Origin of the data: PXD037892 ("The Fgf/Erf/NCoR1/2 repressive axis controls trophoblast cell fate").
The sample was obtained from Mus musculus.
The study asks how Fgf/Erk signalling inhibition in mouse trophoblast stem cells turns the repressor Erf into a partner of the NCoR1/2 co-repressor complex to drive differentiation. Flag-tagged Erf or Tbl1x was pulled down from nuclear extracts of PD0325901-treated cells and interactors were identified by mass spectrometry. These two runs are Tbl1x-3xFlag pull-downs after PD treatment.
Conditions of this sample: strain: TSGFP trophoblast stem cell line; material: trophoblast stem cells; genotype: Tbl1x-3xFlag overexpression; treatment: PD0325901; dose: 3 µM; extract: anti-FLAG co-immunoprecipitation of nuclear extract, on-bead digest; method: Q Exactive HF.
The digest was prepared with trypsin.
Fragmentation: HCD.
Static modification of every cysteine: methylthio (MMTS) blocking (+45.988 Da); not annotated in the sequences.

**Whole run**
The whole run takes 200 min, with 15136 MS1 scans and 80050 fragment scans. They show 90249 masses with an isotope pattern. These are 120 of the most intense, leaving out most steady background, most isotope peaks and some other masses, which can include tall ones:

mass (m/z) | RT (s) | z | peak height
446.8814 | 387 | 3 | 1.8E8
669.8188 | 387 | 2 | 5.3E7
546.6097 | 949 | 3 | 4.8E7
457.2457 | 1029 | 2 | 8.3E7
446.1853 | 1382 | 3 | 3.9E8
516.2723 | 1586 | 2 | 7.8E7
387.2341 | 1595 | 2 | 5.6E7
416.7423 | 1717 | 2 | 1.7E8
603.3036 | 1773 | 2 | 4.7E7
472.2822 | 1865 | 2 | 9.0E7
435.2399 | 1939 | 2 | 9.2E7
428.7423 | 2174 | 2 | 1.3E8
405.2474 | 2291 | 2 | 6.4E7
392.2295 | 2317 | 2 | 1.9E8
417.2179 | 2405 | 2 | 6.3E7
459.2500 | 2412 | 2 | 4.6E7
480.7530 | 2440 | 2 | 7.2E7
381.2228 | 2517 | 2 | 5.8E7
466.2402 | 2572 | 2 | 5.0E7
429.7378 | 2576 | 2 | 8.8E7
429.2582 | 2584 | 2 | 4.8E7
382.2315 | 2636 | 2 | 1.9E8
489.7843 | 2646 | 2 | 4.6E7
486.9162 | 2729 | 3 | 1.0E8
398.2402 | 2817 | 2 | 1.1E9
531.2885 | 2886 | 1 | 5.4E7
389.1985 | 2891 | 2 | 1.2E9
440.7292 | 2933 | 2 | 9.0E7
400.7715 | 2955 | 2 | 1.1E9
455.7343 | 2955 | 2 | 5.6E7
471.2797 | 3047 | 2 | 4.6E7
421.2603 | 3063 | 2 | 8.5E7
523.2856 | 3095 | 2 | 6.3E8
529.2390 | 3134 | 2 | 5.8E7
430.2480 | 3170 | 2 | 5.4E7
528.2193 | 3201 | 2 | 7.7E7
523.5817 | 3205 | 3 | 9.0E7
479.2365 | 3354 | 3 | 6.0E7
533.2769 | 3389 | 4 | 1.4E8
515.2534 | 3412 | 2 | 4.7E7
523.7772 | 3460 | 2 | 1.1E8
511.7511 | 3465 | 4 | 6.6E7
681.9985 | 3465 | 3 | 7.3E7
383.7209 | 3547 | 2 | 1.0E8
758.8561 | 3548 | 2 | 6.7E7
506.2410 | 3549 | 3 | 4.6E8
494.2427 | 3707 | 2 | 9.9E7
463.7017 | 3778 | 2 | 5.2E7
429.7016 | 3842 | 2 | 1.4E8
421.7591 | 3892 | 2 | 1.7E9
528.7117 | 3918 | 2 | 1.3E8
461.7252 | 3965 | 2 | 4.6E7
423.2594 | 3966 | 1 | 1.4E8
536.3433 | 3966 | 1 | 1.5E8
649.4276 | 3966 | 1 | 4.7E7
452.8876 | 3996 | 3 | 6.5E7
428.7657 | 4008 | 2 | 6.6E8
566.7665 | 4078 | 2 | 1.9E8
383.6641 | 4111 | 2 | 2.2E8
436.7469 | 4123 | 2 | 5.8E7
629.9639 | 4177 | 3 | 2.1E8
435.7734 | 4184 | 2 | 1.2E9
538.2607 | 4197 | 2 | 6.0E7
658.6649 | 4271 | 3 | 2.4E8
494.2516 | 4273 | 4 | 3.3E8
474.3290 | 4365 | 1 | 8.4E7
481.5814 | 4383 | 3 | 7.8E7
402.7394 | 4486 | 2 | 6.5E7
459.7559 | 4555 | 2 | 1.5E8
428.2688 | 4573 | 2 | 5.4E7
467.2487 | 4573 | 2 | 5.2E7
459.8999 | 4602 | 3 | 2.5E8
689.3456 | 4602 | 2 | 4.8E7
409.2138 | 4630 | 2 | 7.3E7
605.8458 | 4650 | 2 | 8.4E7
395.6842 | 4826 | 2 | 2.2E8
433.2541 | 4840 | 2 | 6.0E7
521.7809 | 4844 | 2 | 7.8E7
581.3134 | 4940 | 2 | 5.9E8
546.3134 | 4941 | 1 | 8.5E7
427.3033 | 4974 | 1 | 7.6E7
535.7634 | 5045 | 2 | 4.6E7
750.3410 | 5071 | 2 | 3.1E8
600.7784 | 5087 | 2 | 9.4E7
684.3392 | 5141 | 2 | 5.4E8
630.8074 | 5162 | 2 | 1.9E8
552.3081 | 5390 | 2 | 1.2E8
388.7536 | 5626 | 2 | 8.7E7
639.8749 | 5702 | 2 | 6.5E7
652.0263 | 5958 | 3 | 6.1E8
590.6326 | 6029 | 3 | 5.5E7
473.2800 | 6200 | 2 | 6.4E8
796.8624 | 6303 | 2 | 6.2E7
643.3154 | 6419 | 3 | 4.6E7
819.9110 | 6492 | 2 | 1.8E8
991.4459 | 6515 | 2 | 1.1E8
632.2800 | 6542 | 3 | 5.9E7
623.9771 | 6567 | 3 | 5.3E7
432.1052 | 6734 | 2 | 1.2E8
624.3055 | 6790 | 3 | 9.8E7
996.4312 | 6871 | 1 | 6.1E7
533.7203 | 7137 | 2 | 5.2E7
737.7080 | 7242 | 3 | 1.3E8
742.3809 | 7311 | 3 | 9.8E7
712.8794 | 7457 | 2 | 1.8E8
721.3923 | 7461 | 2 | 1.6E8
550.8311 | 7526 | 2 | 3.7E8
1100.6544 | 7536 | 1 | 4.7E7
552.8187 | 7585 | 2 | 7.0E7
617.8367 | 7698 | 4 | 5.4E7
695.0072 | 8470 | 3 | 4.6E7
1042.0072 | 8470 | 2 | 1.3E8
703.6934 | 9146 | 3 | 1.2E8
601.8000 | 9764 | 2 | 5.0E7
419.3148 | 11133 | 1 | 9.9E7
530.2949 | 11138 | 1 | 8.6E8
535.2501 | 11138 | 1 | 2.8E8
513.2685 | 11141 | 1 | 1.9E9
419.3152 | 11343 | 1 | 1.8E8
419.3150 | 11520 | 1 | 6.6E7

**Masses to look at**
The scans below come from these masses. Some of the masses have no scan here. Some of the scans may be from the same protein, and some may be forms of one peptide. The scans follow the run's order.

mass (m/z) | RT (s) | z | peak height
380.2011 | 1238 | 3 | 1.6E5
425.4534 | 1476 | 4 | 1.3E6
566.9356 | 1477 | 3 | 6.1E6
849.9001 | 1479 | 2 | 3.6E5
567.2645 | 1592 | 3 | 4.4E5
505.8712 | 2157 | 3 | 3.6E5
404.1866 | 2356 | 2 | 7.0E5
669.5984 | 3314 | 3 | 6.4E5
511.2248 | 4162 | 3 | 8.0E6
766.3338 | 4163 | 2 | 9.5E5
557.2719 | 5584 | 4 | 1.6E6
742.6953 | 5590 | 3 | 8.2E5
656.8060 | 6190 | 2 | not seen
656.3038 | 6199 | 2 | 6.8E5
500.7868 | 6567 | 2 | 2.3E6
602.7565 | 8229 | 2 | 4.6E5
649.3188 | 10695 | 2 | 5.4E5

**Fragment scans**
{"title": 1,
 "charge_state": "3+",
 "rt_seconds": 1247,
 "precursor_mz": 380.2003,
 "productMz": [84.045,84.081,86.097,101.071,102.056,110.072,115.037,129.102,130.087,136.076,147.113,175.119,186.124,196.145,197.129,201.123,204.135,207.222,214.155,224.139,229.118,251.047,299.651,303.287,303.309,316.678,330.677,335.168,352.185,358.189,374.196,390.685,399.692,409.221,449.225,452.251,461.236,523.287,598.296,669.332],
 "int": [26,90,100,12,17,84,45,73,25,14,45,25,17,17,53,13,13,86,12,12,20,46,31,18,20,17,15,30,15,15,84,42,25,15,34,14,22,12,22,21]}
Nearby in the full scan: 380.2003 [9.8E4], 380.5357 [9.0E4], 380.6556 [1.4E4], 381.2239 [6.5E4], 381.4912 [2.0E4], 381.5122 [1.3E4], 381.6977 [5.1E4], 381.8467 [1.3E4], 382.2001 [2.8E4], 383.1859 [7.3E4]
Putative peptide: QLVEAHEQGK
ID confidence: 0.99
Source protein: Elongator complex protein 3 (Elp3, Q9CZX0)
Annotated peaks: y1+ +K (147.113), y2+ +G (204.135), y4+ +EQ (461.236), y5+ +H (598.296), y5++ (299.651), y6+ +A (669.332), y6++ (335.168), y7++ +E (399.692), y8++ +V (449.225), y1-H2O+ (129.102), y1-NH3+ (130.087), y2-H2O+ (186.124), y7-H2O++ (390.685), b2-H2O+ (224.139), b4-H2O+ (452.251), b5-H2O+ (523.287), b6-H2O++ (330.677), a1+ (101.071), a2+ (214.155), parent-H2O+++ (374.196), int. VE-CO (201.123), int. VE (229.118), immonium E-H2O (84.045), immonium K-NH3 (84.081), immonium L/I (86.097), immonium E (102.056), immonium H (110.072)

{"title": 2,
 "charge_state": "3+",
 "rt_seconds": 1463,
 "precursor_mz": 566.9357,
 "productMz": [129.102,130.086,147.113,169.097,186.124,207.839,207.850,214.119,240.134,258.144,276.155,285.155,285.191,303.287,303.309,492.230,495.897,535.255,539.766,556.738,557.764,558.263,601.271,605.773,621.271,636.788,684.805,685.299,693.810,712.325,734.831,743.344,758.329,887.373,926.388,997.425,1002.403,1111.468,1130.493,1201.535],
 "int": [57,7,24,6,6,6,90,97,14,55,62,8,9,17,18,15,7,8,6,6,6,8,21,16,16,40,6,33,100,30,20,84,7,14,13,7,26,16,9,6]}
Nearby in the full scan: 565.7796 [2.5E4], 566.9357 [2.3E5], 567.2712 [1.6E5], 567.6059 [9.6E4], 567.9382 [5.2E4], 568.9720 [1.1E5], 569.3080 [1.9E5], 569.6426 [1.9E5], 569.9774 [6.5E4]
Putative peptide: GGVVNAAKDEHETDEK
ID confidence: 0.99
Source protein: U2 snRNP-associated SURP motif-containing protein (U2surp, Q6NV83)
Annotated peaks: y1+ +K (147.113), y2+ +E (276.155), y4+ +TD (492.230), y5+ +E (621.271), y6+ +H (758.329), y7+ +E (887.373), y8+ +D (1002.403), y9+ +K (1130.493), y10+ +A (1201.535), y10++ (601.271), y11++ +A (636.788), y12++ +N (693.810), y13++ +V (743.344), y13+++ (495.897), b3+ +GGV (214.119), b11++ (539.766), b14++ +ETD (712.325), y1-H2O+ (129.102), y1-NH3+ (130.086), y2-H2O+ (258.144), y12-H2O++ (684.805), y12-NH3++ (685.299), y13-NH3++ (734.831), a3+ (186.124), int. VNA (285.155)

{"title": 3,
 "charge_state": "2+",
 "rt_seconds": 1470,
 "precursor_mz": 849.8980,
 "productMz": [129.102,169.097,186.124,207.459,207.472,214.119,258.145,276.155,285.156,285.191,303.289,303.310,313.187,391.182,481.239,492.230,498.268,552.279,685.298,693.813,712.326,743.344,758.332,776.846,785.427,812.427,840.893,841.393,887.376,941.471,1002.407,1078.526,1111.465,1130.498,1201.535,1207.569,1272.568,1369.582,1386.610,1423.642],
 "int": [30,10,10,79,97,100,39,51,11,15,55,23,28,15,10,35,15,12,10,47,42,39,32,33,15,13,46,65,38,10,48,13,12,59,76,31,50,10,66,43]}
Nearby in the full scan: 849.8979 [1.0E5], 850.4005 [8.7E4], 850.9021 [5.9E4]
Same neutral mass as scan 2, at another charge and at about the same time. Shared peaks include that scan's y4+, y6+, y7+, y8+, y9+, y10+, y12++ and y13++.
Putative peptide: GGVVNAAKDEHETDEK
ID confidence: 0.99
Source protein: U2 snRNP-associated SURP motif-containing protein (U2surp, Q6NV83)
Annotated peaks: y2+ +EK (276.155), y3+ +D (391.182), y4+ +T (492.230), y6+ +HE (758.332), y7+ +E (887.376), y8+ +D (1002.407), y9+ +K (1130.498), y10+ +A (1201.535), y11+ +A (1272.568), y12+ +N (1386.610), y12++ (693.813), y13++ +V (743.344), b3+ +GGV (214.119), b4+ +V (313.187), b6+ +NA (498.268), b9+ +AKD (812.427), b10+ +E (941.471), b11+ +H (1078.526), b12+ +E (1207.569), b14+ +TD (1423.642), b14++ (712.326), b15++ +E (776.846), y1-H2O+ (129.102), y2-H2O+ (258.145), y12-NH3+ (1369.582), y12-NH3++ (685.298), b6-NH3+ (481.239), b7-NH3+ (552.279), a3+ (186.124), a4+ (285.191), parent-H2O++ (840.893), parent-NH3++ (841.393), int. VNA (285.156)

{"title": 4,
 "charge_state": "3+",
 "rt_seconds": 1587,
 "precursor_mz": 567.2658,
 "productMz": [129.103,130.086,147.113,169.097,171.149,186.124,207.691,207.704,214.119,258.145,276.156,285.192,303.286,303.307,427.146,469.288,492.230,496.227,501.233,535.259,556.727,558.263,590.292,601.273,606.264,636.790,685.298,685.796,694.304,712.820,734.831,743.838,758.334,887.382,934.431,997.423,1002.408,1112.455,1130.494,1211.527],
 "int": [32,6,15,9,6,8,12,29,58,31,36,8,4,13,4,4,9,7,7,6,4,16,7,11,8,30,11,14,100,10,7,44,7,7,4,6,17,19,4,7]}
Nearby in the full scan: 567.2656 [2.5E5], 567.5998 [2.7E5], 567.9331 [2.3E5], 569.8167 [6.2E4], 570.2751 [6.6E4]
Relative to scan 2, the neutral mass is about 0.99 Da heavier. Shared peaks include scan 2's y2+, y4+, y6+, y7+, y8+, y9+, y10++ and y11++. Shifted by that mass, divided by the ion's charge: that scan's b14++ to 712.820, y12++ to 694.304, y13++ to 743.838, y13+++ to 496.227.
Putative peptide: GGVVN(deam)AAKDEHETDEK
ID confidence: 0.99
Source protein: U2 snRNP-associated SURP motif-containing protein (U2surp, Q6NV83)
Annotated peaks: y1+ +K (147.113), y2+ +E (276.156), y4+ +TD (492.230), y6+ +HE (758.334), y7+ +E (887.382), y8+ +D (1002.408), y9+ +K (1130.494), y10++ +A (601.273), y11++ +A (636.790), y12++ +N(deam) (694.304), y13++ +V (743.838), y13+++ (496.227), b3+ +GGV (214.119), b14++ (712.820), y1-H2O+ (129.103), y1-NH3+ (130.086), y2-H2O+ (258.145), y12-H2O++ (685.298), y12-NH3++ (685.796), y13-H2O++ (734.831), a3+ (186.124)

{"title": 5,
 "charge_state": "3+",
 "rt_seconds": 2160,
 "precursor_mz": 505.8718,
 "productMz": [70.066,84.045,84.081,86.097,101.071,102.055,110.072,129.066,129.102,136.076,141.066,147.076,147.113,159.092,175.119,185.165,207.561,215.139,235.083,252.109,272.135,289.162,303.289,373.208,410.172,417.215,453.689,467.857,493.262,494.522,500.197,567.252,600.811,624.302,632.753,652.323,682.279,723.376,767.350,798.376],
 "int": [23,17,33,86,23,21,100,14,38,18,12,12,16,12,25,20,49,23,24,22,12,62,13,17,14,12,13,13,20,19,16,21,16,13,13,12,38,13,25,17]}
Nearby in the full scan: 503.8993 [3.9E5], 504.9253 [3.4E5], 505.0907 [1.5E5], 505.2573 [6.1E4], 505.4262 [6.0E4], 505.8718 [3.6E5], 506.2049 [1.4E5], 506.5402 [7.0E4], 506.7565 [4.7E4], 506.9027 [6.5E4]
Putative peptide: NHDGWSHDYDNR
ID confidence: 0.99
Source protein: RNA-binding protein 7 (Rbm7, Q9CQT2)
Annotated peaks: y1+ +R (175.119), y2+ +N (289.162), y4+ +YD (567.252), y5+ +D (682.279), y6++ +H (410.172), y7++ +S (453.689), y10++ +DGW (632.753), y11+++ +H (467.857), b2+ +NH (252.109), y2-NH3+ (272.135), b2-NH3+ (235.083), parent-NH3+++ (500.197), immonium H (110.072), immonium Y (136.076), immonium W (159.092)

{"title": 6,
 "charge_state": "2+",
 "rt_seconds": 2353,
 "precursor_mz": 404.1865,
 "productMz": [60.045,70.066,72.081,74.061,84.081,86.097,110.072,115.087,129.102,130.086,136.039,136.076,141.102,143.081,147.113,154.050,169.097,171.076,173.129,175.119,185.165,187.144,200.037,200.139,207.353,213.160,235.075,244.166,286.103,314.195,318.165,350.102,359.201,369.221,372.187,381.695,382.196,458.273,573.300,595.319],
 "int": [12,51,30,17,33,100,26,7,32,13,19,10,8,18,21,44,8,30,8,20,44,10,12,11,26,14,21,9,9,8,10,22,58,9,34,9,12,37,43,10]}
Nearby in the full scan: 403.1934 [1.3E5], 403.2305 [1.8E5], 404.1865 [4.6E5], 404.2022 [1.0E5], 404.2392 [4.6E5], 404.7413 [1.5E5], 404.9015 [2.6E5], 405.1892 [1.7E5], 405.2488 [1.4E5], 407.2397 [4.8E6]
Putative peptide: SM(ox)DVPSR
ID confidence: 0.95
Source protein: U2 snRNP-associated SURP motif-containing protein (U2surp, Q6NV83)
Annotated peaks: y1+ +R (175.119), y3+ +PS (359.201), y4+ +V (458.273), y5+ +D (573.300), b2+ +SM(ox) (235.075), b3+ +D (350.102), b2-CH4SO+ (171.076), b3-CH4SO+ (286.103), a1+ (60.045), parent-CH4SO++ (372.187), immonium P (70.066), immonium V (72.081)

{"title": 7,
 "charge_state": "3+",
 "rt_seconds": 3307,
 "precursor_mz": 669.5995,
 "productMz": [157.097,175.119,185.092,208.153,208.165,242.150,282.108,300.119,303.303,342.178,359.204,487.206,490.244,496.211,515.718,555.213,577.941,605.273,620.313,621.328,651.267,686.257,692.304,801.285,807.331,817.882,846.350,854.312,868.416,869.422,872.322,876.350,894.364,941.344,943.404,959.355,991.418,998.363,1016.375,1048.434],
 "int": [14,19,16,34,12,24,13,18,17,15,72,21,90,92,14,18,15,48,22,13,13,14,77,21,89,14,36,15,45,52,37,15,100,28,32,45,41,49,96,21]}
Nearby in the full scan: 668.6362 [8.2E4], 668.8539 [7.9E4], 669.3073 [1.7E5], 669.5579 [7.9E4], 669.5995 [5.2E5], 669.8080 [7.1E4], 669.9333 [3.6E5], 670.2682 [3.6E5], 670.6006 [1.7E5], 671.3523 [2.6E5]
Putative peptide: GSSDAHMDASGPSDSDMPSR
ID confidence: 0.99
Source protein: U2 snRNP-associated SURP motif-containing protein (U2surp, Q6NV83)
Annotated peaks: y1+ +R (175.119), y3+ +PS (359.204), y4+ +M (490.244), y5+ +D (605.273), y6+ +S (692.304), y7+ +D (807.331), y8+ +S (894.364), y9+ +P (991.418), y9++ (496.211), y10+ +G (1048.434), b6+ (555.213), b7+ +M (686.257), b8+ +D (801.285), b9+ +A (872.322), b10+ +S (959.355), b11+ +G (1016.375), y3-NH3+ (342.178), y8-H2O+ (876.350), y9-H2O++ (487.206), y10-H2O++ (515.718), b9-H2O+ (854.312), b10-H2O+ (941.344), b11-H2O+ (998.363), int. PS-CO (157.097), int. PS (185.092), int. PSD-H2O (282.108), int. PSD (300.119)

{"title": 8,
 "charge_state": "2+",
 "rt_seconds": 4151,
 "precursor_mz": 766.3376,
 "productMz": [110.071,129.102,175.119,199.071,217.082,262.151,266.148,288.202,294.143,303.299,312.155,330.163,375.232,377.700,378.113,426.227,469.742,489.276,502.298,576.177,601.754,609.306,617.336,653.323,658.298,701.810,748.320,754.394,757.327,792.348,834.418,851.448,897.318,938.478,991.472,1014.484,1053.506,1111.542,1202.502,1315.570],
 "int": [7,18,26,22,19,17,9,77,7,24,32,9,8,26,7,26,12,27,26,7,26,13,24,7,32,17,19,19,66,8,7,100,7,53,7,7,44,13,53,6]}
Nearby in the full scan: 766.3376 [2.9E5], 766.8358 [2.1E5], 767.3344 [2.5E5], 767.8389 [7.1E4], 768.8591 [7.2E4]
Putative peptide: ESLCDSPHQNLSR
ID confidence: 0.99
Source protein: U2 snRNP-associated SURP motif-containing protein (U2surp, Q6NV83)
Annotated peaks: y1+ +R (175.119), y2+ +S (262.151), y3+ +L (375.232), y4+ +N (489.276), y5+ +Q (617.336), y6+ +H (754.394), y6++ (377.700), y7+ +P (851.448), y7++ (426.227), y8+ +S (938.478), y8++ (469.742), y9+ +D (1053.506), y10+ +C (1202.502), y10++ (601.754), y11++ +L (658.298), y12++ +S (701.810), b2+ +ES (217.082), b3+ +L (330.163), y7-NH3+ (834.418), b2-H2O+ (199.071), b3-H2O+ (312.155), b5-H2O+ (576.177), b8-H2O+ (897.318), parent-H2O++ (757.327), int. LCD (378.113), immonium H (110.071)

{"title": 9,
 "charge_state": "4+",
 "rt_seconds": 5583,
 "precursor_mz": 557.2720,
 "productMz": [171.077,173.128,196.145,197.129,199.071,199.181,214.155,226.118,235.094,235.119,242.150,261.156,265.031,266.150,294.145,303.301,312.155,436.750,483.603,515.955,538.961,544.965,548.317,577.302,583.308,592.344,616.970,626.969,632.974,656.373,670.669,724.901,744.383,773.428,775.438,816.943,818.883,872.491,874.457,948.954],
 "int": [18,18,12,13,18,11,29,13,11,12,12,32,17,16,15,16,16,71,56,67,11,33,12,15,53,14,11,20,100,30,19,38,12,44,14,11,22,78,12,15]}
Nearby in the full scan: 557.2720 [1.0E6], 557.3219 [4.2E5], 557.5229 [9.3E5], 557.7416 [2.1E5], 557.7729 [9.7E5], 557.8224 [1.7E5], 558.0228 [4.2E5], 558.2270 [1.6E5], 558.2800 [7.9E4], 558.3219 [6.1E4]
Relative to scan 8, this peptide measures about 694.40 Da heavier. Moved by the same mass, divided by the ion's charge: that scan's y6++ to 724.901 (y12++ here), y7++ to 773.428 (y13++ here), y8++ to 816.943 (y14++ here), y10++ to 948.954 (y16++ here).
Putative peptide: ESLCDSPHQNLSRPLLENK
ID confidence: 0.99
Source protein: U2 snRNP-associated SURP motif-containing protein (U2surp, Q6NV83)
Annotated peaks: y2+ +NK (261.156), y10++ (592.344), y11++ +Q (656.373), y12++ +H (724.901), y12+++ (483.603), y13++ +P (773.428), y13+++ (515.955), y14++ +S (816.943), y14+++ (544.965), y15++ +D (874.457), y15+++ (583.308), y16++ +C (948.954), y16+++ (632.974), y17+++ +L (670.669), b2-H2O+ (199.071), b3-H2O+ (312.155), int. PH (235.119), int. CD (265.031)

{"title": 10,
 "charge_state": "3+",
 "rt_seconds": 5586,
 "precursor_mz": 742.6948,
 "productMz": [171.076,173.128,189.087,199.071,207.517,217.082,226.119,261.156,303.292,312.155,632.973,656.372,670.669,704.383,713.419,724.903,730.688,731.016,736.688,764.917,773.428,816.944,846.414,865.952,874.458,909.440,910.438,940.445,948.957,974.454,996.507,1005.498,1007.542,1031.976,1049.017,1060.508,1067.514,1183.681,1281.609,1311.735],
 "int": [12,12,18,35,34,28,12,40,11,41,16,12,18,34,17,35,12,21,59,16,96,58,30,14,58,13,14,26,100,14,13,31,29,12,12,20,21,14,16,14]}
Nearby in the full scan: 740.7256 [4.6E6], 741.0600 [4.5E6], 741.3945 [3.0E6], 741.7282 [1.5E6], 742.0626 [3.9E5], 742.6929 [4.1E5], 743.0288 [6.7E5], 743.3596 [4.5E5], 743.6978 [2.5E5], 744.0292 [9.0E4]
The same neutral mass as scan 9, in a different charge state and at about the same time. Shared peaks include that scan's y11++, y12++, y13++, y14++, y15++, y16++, y16+++ and y17+++.
Putative peptide: ESLCDSPHQNLSRPLLENK
ID confidence: 0.99
Source protein: U2 snRNP-associated SURP motif-containing protein (U2surp, Q6NV83)
Annotated peaks: y2+ +NK (261.156), y6+ (713.419), y10+ (1183.681), y11+ +Q (1311.735), y11++ (656.372), y12++ +H (724.903), y13++ +P (773.428), y14++ +S (816.944), y15++ +D (874.458), y16++ +C (948.957), y16+++ (632.973), y17++ +L (1005.498), y17+++ (670.669), y18++ +S (1049.017), b2+ +ES (217.082), y13-NH3++ (764.917), y15-NH3++ (865.952), y16-NH3++ (940.445), b2-H2O+ (199.071), b3-H2O+ (312.155), b17-H2O++ (974.454), b18-NH3++ (1031.976), a2+ (189.087), parent-H2O+++ (736.688)

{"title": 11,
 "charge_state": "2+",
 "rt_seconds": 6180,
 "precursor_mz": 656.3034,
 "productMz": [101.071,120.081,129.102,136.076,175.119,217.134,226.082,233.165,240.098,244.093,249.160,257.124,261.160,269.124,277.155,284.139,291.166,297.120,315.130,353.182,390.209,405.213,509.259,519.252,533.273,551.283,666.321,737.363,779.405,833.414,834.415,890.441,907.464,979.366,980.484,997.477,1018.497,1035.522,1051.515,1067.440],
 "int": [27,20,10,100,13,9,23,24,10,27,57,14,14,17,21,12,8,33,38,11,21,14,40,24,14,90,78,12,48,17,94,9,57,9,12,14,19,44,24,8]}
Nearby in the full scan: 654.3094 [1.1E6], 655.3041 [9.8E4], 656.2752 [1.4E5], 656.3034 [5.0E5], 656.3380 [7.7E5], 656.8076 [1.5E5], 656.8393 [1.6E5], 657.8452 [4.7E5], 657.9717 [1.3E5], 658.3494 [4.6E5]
Putative peptide: ENAYPWPYGSK
ID confidence: 0.99
Source protein: Aurora kinase B (Aurkb, O70126)
Annotated peaks: y3+ +GSK (291.166), y5+ +PY (551.283), y6+ +W (737.363), y7+ +P (834.415), y8+ +Y (997.477), b2+ +EN (244.093), b3+ +A (315.130), y1-H2O+ (129.102), y5-H2O+ (533.273), b2-H2O+ (226.082), b3-H2O+ (297.120), immonium Y (136.076)
Likely interfering peptide: YLQQIFESQR, charge 2, m/z 656.34; its peaks: y1+ (175.119), b2+ (277.155), y3+ (390.209), b3+ (405.213), y4+ (519.252), y5+ (666.321), y6+ (779.405), y7+ (907.464), y8+ (1035.522)

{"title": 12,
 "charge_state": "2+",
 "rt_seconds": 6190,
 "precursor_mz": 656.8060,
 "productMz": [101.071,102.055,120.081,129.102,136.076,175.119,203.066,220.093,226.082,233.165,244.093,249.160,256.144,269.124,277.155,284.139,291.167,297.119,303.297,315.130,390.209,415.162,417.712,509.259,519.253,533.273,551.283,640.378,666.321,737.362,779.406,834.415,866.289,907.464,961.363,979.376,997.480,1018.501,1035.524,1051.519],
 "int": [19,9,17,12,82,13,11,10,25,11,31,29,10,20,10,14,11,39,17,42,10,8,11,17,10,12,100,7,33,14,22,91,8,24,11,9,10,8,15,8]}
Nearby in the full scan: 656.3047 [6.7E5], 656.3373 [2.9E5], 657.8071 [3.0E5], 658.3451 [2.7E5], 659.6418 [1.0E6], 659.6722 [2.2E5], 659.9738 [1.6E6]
Putative peptide: ENAYPWPYGSK with an M+1 precursor
ID confidence: 0.99
Source protein: Aurora kinase B (Aurkb, O70126)
Annotated peaks: y3+ +GSK (291.167), y5+ +PY (551.283), y6+ +W (737.362), y7+ +P (834.415), y7++ (417.712), y8+ +Y (997.480), b2+ +EN (244.093), b3+ +A (315.130), y1-H2O+ (129.102), y5-H2O+ (533.273), b2-H2O+ (226.082), b3-H2O+ (297.119), a1+ (102.055), int. PW-CO (256.144), int. PW (284.139), immonium Y (136.076)

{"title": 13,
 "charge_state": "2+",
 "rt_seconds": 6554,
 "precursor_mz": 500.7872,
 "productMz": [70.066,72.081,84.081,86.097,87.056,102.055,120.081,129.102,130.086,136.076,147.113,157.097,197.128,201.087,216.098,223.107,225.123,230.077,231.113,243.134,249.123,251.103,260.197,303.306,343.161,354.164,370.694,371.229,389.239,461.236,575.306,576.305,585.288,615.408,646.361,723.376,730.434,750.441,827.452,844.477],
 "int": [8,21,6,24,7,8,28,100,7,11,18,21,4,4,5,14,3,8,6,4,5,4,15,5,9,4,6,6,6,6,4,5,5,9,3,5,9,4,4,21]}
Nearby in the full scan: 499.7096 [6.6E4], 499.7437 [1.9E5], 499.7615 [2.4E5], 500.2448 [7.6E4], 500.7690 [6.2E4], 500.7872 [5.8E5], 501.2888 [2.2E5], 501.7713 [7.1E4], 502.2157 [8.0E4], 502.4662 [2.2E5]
Putative peptide: no reliable match

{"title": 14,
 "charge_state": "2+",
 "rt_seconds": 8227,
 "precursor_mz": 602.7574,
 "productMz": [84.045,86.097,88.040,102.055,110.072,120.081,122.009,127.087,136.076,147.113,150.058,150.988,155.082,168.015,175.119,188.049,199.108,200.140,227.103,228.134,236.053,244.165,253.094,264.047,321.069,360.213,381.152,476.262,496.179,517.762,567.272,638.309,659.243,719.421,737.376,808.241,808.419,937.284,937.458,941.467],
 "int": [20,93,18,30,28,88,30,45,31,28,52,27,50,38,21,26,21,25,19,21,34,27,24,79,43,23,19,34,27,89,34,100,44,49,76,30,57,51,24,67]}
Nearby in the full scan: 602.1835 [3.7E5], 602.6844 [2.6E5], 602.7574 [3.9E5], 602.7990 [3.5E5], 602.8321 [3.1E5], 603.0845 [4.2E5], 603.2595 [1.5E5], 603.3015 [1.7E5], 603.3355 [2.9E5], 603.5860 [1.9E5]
Putative peptide: NCGFVAFMNR
ID confidence: 0.99
Source protein: U2 snRNP-associated SURP motif-containing protein (U2surp, Q6NV83)
Annotated peaks: y1+ +R (175.119), y4+ +FMN (567.272), y5+ +A (638.309), y6+ +V (737.376), y8+ +GF (941.467), b2+ +NC (264.047), b3+ +G (321.069), a2+ (236.053), immonium F (120.081)

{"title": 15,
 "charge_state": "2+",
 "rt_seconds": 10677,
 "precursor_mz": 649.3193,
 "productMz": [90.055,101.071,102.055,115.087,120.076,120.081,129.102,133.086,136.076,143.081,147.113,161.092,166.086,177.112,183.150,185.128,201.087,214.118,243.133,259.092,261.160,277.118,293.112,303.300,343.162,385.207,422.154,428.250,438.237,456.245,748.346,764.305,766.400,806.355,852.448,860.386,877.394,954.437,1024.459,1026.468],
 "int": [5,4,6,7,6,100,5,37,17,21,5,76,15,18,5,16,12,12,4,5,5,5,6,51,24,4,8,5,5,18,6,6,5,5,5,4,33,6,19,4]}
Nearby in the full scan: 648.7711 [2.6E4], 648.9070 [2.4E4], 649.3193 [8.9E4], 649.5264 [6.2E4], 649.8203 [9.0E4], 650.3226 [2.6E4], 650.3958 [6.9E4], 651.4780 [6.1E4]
Putative peptide: AAAEIYEEFLAA
ID confidence: 0.99
Source protein: U2 snRNP-associated SURP motif-containing protein (U2surp, Q6NV83)
Annotated peaks: y1+ +A (90.055), y2+ +A (161.092), b2+ +AA (143.081), b3+ +A (214.118), b4+ +E (343.162), b5+ +I (456.245), b7+ +YE (748.346), b8+ +E (877.394), b9+ +F (1024.459), b5-H2O+ (438.237), a2+ (115.087), a5+ (428.250), int. LA (185.128), int. AE (201.087), int. EI (243.133), int. EE (259.092), int. FL (261.160), int. EF (277.118), int. YE (293.112), int. AAEI (385.207), int. YEE (422.154), immonium E (102.055), immonium F (120.081), immonium Y (136.076)

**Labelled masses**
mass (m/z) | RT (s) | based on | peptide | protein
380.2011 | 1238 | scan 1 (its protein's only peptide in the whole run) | QLVEAHEQGK | Elp3 (rests on one peptide)
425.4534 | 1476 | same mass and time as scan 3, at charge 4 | GGVVNAAKDEHETDEK | U2surp
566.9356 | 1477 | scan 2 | GGVVNAAKDEHETDEK | U2surp
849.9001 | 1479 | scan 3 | GGVVNAAKDEHETDEK | U2surp
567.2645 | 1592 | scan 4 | GGVVN(deam)AAKDEHETDEK | U2surp
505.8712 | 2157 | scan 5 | NHDGWSHDYDNR | Rbm7
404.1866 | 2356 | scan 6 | SM(ox)DVPSR | U2surp
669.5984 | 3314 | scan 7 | GSSDAHMDASGPSDSDMPSR | U2surp
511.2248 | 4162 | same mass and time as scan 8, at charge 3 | ESLCDSPHQNLSR | U2surp
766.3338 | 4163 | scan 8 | ESLCDSPHQNLSR | U2surp
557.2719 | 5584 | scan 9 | ESLCDSPHQNLSRPLLENK | U2surp
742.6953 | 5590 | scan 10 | ESLCDSPHQNLSRPLLENK | U2surp
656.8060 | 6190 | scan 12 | ENAYPWPYGSK with an M+1 precursor | Aurkb
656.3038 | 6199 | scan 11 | ENAYPWPYGSK | Aurkb
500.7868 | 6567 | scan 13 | unknown | -
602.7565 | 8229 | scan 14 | NCGFVAFMNR | U2surp
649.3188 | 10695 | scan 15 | AAAEIYEEFLAA | U2surp

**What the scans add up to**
- Scans 2, 3, 4, 6, 7, 8, 9, 10, 14 and 15: 7 peptides of U2 snRNP-associated SURP motif-containing protein (U2surp, Q6NV83). These scans cover residues 25-44, 62-80, 112-123, 138-153, 244-250 and 319-328 of its 1029 residues.